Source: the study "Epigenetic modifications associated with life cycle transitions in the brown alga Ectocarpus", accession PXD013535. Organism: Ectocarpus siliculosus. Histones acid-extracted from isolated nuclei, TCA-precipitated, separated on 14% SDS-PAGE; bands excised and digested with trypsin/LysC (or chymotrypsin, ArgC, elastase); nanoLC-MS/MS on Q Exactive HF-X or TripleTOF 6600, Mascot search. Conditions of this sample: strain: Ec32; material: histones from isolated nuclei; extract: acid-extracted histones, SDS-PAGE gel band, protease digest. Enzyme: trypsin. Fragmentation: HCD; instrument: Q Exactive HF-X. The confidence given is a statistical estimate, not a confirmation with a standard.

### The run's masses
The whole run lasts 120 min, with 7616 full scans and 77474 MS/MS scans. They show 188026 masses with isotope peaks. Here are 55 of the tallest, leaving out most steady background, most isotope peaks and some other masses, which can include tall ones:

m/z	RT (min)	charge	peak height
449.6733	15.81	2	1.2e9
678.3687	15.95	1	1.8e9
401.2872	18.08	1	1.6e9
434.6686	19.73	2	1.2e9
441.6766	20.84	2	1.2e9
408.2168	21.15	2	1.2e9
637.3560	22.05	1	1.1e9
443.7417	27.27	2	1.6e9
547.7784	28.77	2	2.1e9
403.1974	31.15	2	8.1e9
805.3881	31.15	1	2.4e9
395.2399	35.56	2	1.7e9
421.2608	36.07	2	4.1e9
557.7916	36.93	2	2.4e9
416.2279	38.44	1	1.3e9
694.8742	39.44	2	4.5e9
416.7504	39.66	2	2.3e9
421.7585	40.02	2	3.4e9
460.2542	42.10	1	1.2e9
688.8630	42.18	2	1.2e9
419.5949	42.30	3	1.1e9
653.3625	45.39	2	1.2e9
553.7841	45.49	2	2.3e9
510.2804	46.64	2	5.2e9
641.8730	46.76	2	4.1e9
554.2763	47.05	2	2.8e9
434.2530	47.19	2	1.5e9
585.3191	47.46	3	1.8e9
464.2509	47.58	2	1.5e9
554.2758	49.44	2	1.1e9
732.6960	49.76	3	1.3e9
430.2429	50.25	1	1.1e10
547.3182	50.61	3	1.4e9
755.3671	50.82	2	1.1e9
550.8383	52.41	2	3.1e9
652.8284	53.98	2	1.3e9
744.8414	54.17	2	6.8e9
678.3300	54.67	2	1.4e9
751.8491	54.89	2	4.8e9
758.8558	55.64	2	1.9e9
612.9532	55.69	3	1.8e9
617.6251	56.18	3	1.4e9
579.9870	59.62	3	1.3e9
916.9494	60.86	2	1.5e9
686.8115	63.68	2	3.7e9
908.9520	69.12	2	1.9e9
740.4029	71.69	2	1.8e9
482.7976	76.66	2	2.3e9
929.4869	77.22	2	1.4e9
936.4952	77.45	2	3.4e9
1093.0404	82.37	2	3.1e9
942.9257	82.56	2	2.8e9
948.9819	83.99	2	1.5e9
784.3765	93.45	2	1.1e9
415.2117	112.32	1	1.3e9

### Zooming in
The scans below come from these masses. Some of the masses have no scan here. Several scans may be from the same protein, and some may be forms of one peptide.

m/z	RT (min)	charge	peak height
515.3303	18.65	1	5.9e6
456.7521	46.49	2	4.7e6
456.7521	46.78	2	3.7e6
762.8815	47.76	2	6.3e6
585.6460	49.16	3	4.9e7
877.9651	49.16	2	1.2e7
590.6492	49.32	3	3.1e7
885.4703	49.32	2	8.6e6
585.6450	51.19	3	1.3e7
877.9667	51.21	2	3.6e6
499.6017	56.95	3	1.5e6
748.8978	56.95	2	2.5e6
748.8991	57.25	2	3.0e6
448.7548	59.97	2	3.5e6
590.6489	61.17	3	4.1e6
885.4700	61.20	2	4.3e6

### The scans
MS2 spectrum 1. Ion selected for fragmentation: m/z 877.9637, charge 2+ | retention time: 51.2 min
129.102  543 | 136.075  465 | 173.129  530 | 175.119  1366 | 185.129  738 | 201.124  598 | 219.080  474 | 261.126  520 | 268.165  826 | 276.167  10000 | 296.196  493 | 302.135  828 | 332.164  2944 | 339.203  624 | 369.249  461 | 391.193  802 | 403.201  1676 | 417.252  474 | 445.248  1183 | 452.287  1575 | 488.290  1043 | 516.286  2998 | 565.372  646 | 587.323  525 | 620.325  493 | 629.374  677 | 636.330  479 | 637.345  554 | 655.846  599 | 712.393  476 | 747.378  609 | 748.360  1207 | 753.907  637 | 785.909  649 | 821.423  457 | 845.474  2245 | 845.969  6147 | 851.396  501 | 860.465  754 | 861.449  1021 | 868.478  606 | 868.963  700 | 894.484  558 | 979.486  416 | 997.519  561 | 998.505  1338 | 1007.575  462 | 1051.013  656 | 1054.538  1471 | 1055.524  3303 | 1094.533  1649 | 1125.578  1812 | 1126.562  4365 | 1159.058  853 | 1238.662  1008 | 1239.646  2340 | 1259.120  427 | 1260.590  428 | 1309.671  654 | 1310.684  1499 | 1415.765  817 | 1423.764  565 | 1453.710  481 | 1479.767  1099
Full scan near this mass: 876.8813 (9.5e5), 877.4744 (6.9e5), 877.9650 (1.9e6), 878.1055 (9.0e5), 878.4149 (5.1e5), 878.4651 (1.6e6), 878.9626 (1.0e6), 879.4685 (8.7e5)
Sequence: IAM(+15.99)LAIAGHLTQQN(+0.98)TR (prob. 99%)
Protein: Light harvesting complex protein (LHCP48, D8LNK6)
What each peak is: {"175.12": "y1", "185.13": "b2", "219.08": "internal AM(+15.99)", "261.13": "internal M(+15.99)L", "268.17": "b3-CH4SO", "276.17": "y2", "332.16": "b3", "369.25": "internal LAIA", "391.19": "y3", "403.20": "internal AM(+15.99)LA", "417.25": "a4", "445.25": "b4", "452.29": "b5-CH4SO", "488.29": "a5", "516.29": "b5", "565.37": "b6-CH4SO", "620.33": "y11++", "629.37": "b6", "655.85": "y12++", "712.39": "y13++", "748.36": "y6", "753.91": "y14-CH4SO++", "785.91": "y14++", "821.42": "y15++", "845.97": "precursor-CH4SO++", "861.45": "y7", "868.96": "precursor-H2O++", "894.48": "b9", "998.51": "y8", "1007.58": "b10", "1055.52": "y9", "1126.56": "y10", "1239.65": "y11", "1310.68": "y12", "1415.77": "b14-CH4SO", "1423.76": "y13", "1479.77": "b14"}

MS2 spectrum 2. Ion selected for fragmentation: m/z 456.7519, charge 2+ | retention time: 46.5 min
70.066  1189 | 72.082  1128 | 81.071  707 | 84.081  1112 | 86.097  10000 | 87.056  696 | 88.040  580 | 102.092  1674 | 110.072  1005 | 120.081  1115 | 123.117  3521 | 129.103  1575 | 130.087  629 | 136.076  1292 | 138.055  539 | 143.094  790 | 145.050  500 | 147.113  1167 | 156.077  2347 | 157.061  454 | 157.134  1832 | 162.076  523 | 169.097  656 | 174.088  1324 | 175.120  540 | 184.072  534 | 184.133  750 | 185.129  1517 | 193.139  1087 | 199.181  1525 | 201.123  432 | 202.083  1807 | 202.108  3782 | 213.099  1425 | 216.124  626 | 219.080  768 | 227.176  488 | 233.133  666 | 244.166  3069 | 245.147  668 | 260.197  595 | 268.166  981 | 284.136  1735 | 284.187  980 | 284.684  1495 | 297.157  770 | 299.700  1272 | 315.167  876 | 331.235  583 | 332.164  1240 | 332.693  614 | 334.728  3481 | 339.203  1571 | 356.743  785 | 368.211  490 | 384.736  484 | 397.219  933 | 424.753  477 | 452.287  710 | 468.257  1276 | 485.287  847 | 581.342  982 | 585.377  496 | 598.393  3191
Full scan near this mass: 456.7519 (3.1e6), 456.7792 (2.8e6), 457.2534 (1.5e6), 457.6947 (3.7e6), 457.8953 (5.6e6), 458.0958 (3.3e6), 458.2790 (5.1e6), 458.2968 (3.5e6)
Compared with scan 1, the neutral mass is about 842.42 Da lighter. Shared peaks include scan 1's b2 and b3. Shifted by that mass: that scan's y8 to 156.08 (y1 here), y9 to 213.10 (y2 here), y10 to 284.14 (y3 here), y11 to 397.22 (y4 here), y12 to 468.26 (y5 here).
Sequence: IAM(+15.99)LAIAGH (prob. 99%)
Protein: Light harvesting complex protein (LHCP48, D8LNK6)
What each peak is: {"86.10": "immonium L/I", "110.07": "immonium H", "156.08": "y1", "157.13": "a2", "185.13": "b2", "213.10": "y2", "268.17": "b3-CH4SO", "284.14": "y3", "332.16": "b3", "397.22": "y4", "424.75": "precursor-CH4SO++", "452.29": "b5-CH4SO", "468.26": "y5", "581.34": "y6"}

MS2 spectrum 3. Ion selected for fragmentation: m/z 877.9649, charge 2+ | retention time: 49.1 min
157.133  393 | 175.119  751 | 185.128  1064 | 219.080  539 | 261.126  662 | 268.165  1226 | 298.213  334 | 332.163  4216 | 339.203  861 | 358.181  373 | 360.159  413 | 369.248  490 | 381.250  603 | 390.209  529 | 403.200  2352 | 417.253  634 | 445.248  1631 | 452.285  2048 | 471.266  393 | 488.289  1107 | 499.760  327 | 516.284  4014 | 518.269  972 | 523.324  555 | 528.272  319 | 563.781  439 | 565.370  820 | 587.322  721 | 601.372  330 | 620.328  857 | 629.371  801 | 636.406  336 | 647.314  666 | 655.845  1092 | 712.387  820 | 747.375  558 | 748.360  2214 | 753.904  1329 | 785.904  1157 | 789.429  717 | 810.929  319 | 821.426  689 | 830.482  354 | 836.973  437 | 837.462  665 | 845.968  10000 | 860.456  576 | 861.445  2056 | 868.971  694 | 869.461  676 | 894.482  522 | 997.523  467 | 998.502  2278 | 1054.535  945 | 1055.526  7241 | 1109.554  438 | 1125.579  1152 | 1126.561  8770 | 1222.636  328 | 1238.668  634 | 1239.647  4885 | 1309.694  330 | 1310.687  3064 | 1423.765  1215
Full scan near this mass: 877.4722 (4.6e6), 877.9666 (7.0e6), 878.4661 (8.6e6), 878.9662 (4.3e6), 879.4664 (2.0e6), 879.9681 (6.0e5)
The same precursor as scan 1, but 2 min earlier. A modification may sit on another residue here, which would move the fragments between the two sites. Recurring here: scan 1's y11, y11++, y12, y12++, y13, y13++, y14++ and y15++.
Sequence: IAM(+15.99)LAIAGHLTQ(+0.98)QNTR (prob. 95%)
Protein: Light harvesting complex protein (LHCP48, D8LNK6)
What each peak is: {"157.13": "a2", "175.12": "y1", "185.13": "b2", "219.08": "internal AM(+15.99)", "261.13": "internal M(+15.99)L", "268.17": "b3-CH4SO", "298.21": "internal LAI", "332.16": "b3", "369.25": "internal LAIA", "381.25": "b4-CH4SO", "390.21": "y3", "403.20": "internal AM(+15.99)LA", "417.25": "a4", "445.25": "b4", "452.29": "b5-CH4SO", "488.29": "a5", "499.76": "y8++", "516.28": "b5", "518.27": "y4", "528.27": "y9++", "563.78": "y10++", "565.37": "b6-CH4SO", "601.37": "a6", "620.33": "y11++", "629.37": "b6", "636.41": "b7-CH4SO", "647.31": "y5", "655.85": "y12++", "712.39": "y13++", "748.36": "y6", "753.90": "y14-CH4SO++", "785.90": "y14++", "789.43": "y15-CH4SO++", "821.43": "y15++", "845.97": "precursor-CH4SO++", "861.45": "y7", "868.97": "precursor-H2O++", "869.46": "precursor-NH3++", "894.48": "b9", "998.50": "y8", "1055.53": "y9", "1126.56": "y10", "1222.64": "y11-NH3", "1239.65": "y11", "1310.69": "y12", "1423.77": "y13"}

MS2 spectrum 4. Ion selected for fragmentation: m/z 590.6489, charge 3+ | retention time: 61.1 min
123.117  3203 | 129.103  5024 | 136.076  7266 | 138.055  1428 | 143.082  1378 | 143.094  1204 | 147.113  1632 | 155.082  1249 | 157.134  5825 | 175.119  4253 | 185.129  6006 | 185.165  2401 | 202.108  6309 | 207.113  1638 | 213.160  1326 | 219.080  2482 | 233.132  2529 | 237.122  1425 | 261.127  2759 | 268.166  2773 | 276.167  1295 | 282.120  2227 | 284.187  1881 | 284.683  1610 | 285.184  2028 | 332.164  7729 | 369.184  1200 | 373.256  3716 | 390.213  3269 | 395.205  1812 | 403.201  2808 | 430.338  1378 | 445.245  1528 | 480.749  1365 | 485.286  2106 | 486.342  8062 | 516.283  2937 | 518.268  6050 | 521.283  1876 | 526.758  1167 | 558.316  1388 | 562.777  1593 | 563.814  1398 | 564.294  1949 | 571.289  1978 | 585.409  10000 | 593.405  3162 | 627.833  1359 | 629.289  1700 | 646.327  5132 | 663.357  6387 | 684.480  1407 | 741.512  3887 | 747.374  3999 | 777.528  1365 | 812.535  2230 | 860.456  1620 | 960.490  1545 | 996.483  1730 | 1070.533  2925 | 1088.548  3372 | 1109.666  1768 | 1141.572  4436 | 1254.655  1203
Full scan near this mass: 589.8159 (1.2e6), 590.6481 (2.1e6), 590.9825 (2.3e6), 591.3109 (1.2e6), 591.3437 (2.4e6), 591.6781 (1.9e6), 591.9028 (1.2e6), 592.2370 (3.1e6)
Against scan 3, the neutral mass is about 15.01 Da heavier. The peaks in common include scan 3's b2, b3, b4, b5, y1, y3 and y4. Shifted by that mass, divided by the ion's charge: scan 3's y9 to 1070.53, y10 to 1141.57, y10++ to 571.29, y11 to 1254.66, y11++ to 627.83.
Sequence: IAM(+15.99)LAIAGH(+15.99)LTQQNTR (prob. 75%)
Protein: Light harvesting complex protein (LHCP48, D8LNK6), if the peptide is right
What each peak is: {"157.13": "a2", "175.12": "y1", "185.13": "b2", "268.17": "b3-CH4SO", "276.17": "y2", "282.12": "internal AGH(+15.99)", "332.16": "b3", "390.21": "y3", "395.21": "internal IAGH(+15.99)", "403.20": "internal AM(+15.99)LA", "445.25": "b4", "516.28": "b5", "518.27": "y4", "562.78": "y10-NH3++", "571.29": "y10++", "627.83": "y11++", "646.33": "y5", "747.37": "y6", "860.46": "y7", "996.48": "y8-NH3", "1070.53": "y9", "1141.57": "y10", "1254.66": "y11"}

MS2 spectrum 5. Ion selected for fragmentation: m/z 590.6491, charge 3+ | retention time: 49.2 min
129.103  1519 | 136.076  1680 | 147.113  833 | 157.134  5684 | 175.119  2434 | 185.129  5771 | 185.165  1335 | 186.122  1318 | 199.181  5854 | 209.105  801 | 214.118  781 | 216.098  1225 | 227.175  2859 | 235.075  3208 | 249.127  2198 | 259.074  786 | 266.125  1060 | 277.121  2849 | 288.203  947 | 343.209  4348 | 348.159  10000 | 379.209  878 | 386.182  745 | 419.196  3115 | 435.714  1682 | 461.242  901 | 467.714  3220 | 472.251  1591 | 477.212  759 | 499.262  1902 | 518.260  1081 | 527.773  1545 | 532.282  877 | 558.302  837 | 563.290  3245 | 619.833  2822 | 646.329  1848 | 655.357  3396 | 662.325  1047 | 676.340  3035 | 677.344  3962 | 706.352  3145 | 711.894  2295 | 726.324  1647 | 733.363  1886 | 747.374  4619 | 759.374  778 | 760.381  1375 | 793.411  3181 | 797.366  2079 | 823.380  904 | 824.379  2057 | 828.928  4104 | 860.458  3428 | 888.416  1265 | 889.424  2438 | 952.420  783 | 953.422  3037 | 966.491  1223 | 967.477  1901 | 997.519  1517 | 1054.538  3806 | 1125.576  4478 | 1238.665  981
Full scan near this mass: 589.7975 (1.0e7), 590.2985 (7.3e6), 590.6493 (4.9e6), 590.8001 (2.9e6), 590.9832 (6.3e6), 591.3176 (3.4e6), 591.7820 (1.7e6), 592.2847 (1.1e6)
Compared with scan 3, the neutral mass is about 15.01 Da heavier. Shared peaks include scan 3's b2 and y1. Shifted by that mass, divided by the ion's charge: scan 3's y14++ to 793.41, y15++ to 828.93.
Sequence: IAM(+31.99)LAIAGHLTQQNTR (prob. 90%)
Protein: Light harvesting complex protein (LHCP48, D8LNK6)
What each peak is: {"157.13": "a2", "175.12": "y1", "185.13": "b2", "216.10": "internal NT", "235.08": "internal AM(+31.99)", "249.13": "internal M(+31.99)L-CO", "266.13": "internal AGH", "277.12": "internal M(+31.99)L", "348.16": "b3", "379.21": "internal IAGH", "419.20": "internal AM(+31.99)LA", "461.24": "b4", "499.26": "y8++", "527.77": "y9++", "532.28": "b5", "563.29": "y10++", "619.83": "y11++", "646.33": "y5", "655.36": "y12++", "711.89": "y13++", "747.37": "y6", "793.41": "y14++", "828.93": "y15++", "860.46": "y7", "997.52": "y8", "1054.54": "y9", "1125.58": "y10", "1238.67": "y11"}

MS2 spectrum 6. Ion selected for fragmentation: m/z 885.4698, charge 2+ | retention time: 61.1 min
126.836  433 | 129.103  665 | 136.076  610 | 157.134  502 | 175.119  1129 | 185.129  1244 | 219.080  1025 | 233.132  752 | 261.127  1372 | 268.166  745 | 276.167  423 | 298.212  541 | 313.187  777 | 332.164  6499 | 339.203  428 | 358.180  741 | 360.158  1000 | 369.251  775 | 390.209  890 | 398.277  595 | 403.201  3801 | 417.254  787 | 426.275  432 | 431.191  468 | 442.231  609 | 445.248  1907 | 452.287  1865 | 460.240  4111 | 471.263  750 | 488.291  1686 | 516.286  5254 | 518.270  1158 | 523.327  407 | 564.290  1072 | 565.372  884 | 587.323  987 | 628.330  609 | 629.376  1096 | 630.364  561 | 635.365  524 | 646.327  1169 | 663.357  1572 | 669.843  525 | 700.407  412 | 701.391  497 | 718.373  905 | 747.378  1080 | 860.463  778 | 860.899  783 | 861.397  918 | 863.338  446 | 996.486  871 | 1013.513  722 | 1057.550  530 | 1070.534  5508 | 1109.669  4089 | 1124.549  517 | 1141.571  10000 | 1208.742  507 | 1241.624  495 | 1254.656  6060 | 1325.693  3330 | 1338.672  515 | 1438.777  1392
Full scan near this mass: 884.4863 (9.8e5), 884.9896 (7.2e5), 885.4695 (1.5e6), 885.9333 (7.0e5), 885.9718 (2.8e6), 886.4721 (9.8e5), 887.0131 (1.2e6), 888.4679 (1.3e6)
Relative to scan 3, this peptide measures about 15.01 Da heavier. Shared peaks include that scan's b2, b3, b4, b5, b6, y1, y3 and y4. Shifted by that mass: scan 3's y8 to 1013.51, y9 to 1070.53, y10 to 1141.57, y11 to 1254.66, y12 to 1325.69.
Sequence: IAM(+15.99)LAIAGH(+15.99)LTQQNTR (prob. 90%)
Protein: Light harvesting complex protein (LHCP48, D8LNK6)
What each peak is: {"157.13": "a2", "175.12": "y1", "185.13": "b2", "219.08": "internal AM(+15.99)", "233.13": "internal M(+15.99)L-CO", "261.13": "internal M(+15.99)L", "268.17": "b3-CH4SO", "276.17": "y2", "298.21": "internal LAI", "313.19": "internal AIAG", "332.16": "b3", "369.25": "internal LAIA", "390.21": "y3", "403.20": "internal AM(+15.99)LA", "417.25": "a4", "445.25": "b4", "452.29": "b5-CH4SO", "488.29": "a5", "516.29": "b5", "518.27": "y4", "565.37": "b6-CH4SO", "629.38": "b6", "646.33": "y5", "663.36": "y12++", "700.41": "b7", "747.38": "y6", "860.46": "y7", "996.49": "y8-NH3", "1013.51": "y8", "1070.53": "y9", "1124.55": "y10-NH3", "1141.57": "y10", "1254.66": "y11", "1325.69": "y12", "1438.78": "y13"}

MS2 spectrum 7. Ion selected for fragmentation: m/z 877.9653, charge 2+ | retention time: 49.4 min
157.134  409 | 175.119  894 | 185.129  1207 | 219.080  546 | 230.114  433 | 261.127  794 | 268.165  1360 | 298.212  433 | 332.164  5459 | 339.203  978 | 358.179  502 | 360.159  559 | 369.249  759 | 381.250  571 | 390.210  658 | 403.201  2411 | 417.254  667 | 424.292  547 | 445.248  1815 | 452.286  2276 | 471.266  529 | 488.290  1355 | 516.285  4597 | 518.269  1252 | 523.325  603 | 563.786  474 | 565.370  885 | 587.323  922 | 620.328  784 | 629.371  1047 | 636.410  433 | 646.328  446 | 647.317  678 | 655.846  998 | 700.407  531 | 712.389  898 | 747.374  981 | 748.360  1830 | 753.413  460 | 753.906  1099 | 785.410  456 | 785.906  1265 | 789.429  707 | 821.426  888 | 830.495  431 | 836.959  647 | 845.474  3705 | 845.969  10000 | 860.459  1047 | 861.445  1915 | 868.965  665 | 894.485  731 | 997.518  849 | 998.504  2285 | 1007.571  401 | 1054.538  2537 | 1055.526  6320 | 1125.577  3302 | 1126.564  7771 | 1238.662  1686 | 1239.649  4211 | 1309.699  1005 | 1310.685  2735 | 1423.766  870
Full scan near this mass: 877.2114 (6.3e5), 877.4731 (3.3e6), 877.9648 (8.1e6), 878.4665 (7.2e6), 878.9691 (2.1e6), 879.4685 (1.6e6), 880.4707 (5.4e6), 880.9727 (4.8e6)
Same precursor as scan 3 and at about the same time. Shared peaks include that scan's y11, y11++, y12, y12++, y13, y13++, y14++ and y15++.
Sequence: IAM(+15.99)LAIAGHLTQ(+0.98)QNTR (prob. 90%)
Protein: Light harvesting complex protein (LHCP48, D8LNK6)
What each peak is: {"157.13": "a2", "175.12": "y1", "185.13": "b2", "219.08": "internal AM(+15.99)", "261.13": "internal M(+15.99)L", "268.17": "b3-CH4SO", "298.21": "internal LAI", "332.16": "b3", "369.25": "internal LAIA", "381.25": "b4-CH4SO", "390.21": "y3", "403.20": "internal AM(+15.99)LA", "417.25": "a4", "445.25": "b4", "452.29": "b5-CH4SO", "488.29": "a5", "516.29": "b5", "518.27": "y4", "563.79": "y10++", "565.37": "b6-CH4SO", "620.33": "y11++", "629.37": "b6", "636.41": "b7-CH4SO", "647.32": "y5", "655.85": "y12++", "700.41": "b7", "712.39": "y13++", "748.36": "y6", "753.91": "y14-CH4SO++", "785.91": "y14++", "789.43": "y15-CH4SO++", "821.43": "y15++", "830.50": "b9-CH4SO", "845.97": "precursor-CH4SO++", "861.45": "y7", "868.97": "precursor-H2O++", "894.49": "b9", "998.50": "y8", "1007.57": "b10", "1055.53": "y9", "1126.56": "y10", "1239.65": "y11", "1310.69": "y12", "1423.77": "y13"}

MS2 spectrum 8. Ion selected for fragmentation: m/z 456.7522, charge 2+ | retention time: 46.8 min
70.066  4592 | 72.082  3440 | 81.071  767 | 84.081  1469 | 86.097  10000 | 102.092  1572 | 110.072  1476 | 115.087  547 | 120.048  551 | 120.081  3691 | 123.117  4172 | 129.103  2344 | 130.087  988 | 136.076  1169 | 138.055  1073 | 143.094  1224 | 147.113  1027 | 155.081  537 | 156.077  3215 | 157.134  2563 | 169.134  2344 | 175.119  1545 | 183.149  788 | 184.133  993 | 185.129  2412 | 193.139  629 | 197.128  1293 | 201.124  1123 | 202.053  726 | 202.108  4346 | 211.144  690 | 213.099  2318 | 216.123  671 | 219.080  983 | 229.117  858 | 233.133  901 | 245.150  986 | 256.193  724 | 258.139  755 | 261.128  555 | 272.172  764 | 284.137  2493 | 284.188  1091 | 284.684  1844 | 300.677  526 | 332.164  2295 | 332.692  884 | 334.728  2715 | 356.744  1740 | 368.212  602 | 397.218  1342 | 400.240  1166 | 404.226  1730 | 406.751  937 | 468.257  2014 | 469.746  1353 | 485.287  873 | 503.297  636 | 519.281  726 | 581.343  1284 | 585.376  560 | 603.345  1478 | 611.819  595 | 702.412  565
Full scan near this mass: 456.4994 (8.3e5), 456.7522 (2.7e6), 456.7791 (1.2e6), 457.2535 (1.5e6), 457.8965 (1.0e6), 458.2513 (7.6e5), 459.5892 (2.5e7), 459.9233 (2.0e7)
The same precursor as scan 2 and at about the same time. The peaks in common include scan 2's b2, b3, y1, y2, y3, y4, y5 and y6.
Sequence: IAM(+15.99)LAIAGH (prob. 99%)
Protein: Light harvesting complex protein (LHCP48, D8LNK6)
What each peak is: {"86.10": "immonium L/I", "110.07": "immonium H", "156.08": "y1", "157.13": "a2", "185.13": "b2", "213.10": "y2", "284.14": "y3", "332.16": "b3", "397.22": "y4", "468.26": "y5", "581.34": "y6"}

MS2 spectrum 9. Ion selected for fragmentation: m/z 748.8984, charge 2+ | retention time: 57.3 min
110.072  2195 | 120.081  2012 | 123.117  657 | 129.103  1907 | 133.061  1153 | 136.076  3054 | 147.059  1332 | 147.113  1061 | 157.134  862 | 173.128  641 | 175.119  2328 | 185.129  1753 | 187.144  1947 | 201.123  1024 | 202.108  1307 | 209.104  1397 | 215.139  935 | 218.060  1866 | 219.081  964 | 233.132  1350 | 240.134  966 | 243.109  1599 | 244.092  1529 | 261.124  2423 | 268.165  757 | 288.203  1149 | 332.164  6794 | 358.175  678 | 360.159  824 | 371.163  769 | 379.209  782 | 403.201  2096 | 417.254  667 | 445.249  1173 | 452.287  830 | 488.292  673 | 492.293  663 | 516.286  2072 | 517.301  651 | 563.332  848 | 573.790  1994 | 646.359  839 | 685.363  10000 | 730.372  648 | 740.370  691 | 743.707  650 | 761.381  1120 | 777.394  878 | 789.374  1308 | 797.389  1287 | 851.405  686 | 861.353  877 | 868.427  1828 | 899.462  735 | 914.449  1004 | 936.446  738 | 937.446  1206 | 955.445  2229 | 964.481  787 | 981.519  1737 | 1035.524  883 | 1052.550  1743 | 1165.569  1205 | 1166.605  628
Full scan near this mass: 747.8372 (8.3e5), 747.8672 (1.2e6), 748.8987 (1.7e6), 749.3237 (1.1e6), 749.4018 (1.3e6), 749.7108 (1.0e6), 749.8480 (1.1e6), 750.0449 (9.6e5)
Compared with scan 6, the neutral mass is about 273.14 Da lighter. Shared peaks include scan 6's b2, b3, b4 and b5. Shifted by that mass: scan 6's y8 to 740.37 (y6 here), y9 to 797.39 (y7 here), y10 to 868.43 (y8 here), y11 to 981.52 (y9 here), y12 to 1052.55 (y10 here).
Sequence: IAM(+15.99)LAIAGHLTQQN (prob. 99%)
Protein: Light harvesting complex protein (LHCP48, D8LNK6)
What each peak is: {"110.07": "immonium H", "133.06": "y1", "157.13": "a2", "185.13": "b2", "243.11": "y2-H2O", "244.09": "y2-NH3", "268.17": "b3-CH4SO", "332.16": "b3", "358.18": "internal TQQ", "379.21": "internal IAGH", "403.20": "internal AM(+15.99)LA", "417.25": "a4", "445.25": "b4", "452.29": "b5-CH4SO", "488.29": "a5", "516.29": "b5", "740.37": "y6", "797.39": "y7", "851.41": "y8-NH3", "868.43": "y8", "964.48": "y9-NH3", "981.52": "y9", "1035.52": "y10-NH3", "1052.55": "y10"}

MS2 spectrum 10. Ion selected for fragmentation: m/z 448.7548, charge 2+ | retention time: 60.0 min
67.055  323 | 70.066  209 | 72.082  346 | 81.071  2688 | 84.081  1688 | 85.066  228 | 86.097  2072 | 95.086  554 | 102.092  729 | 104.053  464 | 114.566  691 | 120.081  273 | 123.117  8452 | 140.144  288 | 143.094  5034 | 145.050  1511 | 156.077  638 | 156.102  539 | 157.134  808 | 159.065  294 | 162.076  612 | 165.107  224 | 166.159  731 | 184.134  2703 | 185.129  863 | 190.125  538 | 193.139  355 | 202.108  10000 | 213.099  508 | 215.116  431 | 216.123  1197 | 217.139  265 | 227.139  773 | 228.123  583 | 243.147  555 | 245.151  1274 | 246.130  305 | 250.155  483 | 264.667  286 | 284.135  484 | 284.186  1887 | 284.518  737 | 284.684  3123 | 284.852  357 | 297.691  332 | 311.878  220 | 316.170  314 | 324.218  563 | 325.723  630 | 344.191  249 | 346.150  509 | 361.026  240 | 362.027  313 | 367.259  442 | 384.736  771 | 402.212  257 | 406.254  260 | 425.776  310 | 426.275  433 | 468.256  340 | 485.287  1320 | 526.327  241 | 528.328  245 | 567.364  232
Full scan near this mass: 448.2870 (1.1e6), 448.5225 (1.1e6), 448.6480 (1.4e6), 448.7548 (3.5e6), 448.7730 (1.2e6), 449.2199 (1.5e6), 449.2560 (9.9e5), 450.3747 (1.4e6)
Against scan 2, this peptide measures about 15.99 Da lighter. Shared peaks include scan 2's b2, y1, y2, y3 and y5. Moved by the same mass: scan 2's b3 to 316.17.
Sequence: IAMLAIAGH (prob. 70%)
Protein: Light harvesting complex protein (LHCP48, D8LNK6), if the peptide is right
What each peak is: {"86.10": "immonium L/I", "104.05": "immonium M", "156.08": "y1", "157.13": "a2", "185.13": "b2", "213.10": "y2", "284.14": "y3", "316.17": "b3", "468.26": "y5"}

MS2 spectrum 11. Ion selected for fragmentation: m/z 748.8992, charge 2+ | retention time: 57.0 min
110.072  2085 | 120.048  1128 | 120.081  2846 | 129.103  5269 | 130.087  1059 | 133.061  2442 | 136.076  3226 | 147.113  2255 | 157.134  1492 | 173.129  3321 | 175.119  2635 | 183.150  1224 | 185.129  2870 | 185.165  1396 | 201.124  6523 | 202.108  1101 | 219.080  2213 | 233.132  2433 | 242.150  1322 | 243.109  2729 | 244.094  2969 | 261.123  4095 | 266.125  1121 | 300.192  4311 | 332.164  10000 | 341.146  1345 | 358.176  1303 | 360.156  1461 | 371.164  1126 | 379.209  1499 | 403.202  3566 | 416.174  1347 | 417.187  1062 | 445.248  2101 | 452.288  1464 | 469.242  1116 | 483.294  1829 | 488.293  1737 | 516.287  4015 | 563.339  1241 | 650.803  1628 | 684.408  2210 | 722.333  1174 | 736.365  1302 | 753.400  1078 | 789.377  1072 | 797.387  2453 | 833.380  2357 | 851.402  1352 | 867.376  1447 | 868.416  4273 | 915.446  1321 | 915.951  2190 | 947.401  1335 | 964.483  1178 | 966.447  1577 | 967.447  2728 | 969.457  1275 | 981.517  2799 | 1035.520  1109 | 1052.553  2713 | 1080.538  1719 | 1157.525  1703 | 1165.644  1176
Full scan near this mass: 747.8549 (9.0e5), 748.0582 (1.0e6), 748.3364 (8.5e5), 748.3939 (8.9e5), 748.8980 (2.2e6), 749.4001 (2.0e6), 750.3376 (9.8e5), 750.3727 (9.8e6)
Same precursor as scan 9 and at about the same time. Recurring here: that scan's b3, b4, b5, y1, y7, y8, y9 and y10.
Sequence: IAM(+15.99)LAIAGHLTQQN (prob. 99%)
Protein: Light harvesting complex protein (LHCP48, D8LNK6)
What each peak is: {"110.07": "immonium H", "133.06": "y1", "157.13": "a2", "185.13": "b2", "242.15": "internal IAG", "243.11": "y2-H2O", "244.09": "y2-NH3", "261.12": "y2", "266.13": "internal AGH", "332.16": "b3", "379.21": "internal IAGH", "403.20": "internal AM(+15.99)LA", "445.25": "b4", "452.29": "b5-CH4SO", "488.29": "a5", "516.29": "b5", "797.39": "y7", "851.40": "y8-NH3", "868.42": "y8", "964.48": "y9-NH3", "981.52": "y9", "1035.52": "y10-NH3", "1052.55": "y10", "1165.64": "y11"}

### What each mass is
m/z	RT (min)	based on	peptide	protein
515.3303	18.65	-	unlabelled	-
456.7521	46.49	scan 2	IAM(+15.99)LAIAGH	LHCP48
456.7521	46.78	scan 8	IAM(+15.99)LAIAGH	LHCP48
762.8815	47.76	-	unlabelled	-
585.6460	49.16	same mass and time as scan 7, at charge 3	IAM(+15.99)LAIAGHLTQ(+0.98)QNTR	LHCP48
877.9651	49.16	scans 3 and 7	IAM(+15.99)LAIAGHLTQ(+0.98)QNTR	LHCP48
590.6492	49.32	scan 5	IAM(+31.99)LAIAGHLTQQNTR	LHCP48
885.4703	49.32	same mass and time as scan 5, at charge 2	IAM(+31.99)LAIAGHLTQQNTR	LHCP48
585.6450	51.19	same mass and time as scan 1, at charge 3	IAM(+15.99)LAIAGHLTQQN(+0.98)TR	LHCP48
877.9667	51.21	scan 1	IAM(+15.99)LAIAGHLTQQN(+0.98)TR	LHCP48
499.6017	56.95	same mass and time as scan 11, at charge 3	IAM(+15.99)LAIAGHLTQQN	LHCP48
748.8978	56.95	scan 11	IAM(+15.99)LAIAGHLTQQN	LHCP48
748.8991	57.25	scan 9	IAM(+15.99)LAIAGHLTQQN	LHCP48
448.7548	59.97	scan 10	IAMLAIAGH (uncertain)	LHCP48, if the peptide is right
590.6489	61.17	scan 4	IAM(+15.99)LAIAGH(+15.99)LTQQNTR (uncertain)	LHCP48, if the peptide is right
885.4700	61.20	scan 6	IAM(+15.99)LAIAGH(+15.99)LTQQNTR	LHCP48

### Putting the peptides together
- Scans 1, 2, 3, 5, 6, 7, 8, 9 and 11: 3 peptides of Light harvesting complex protein (LHCP48, D8LNK6). These scans cover residues 82-97 of its 377 residues. Scans 4 and 10 may belong here too.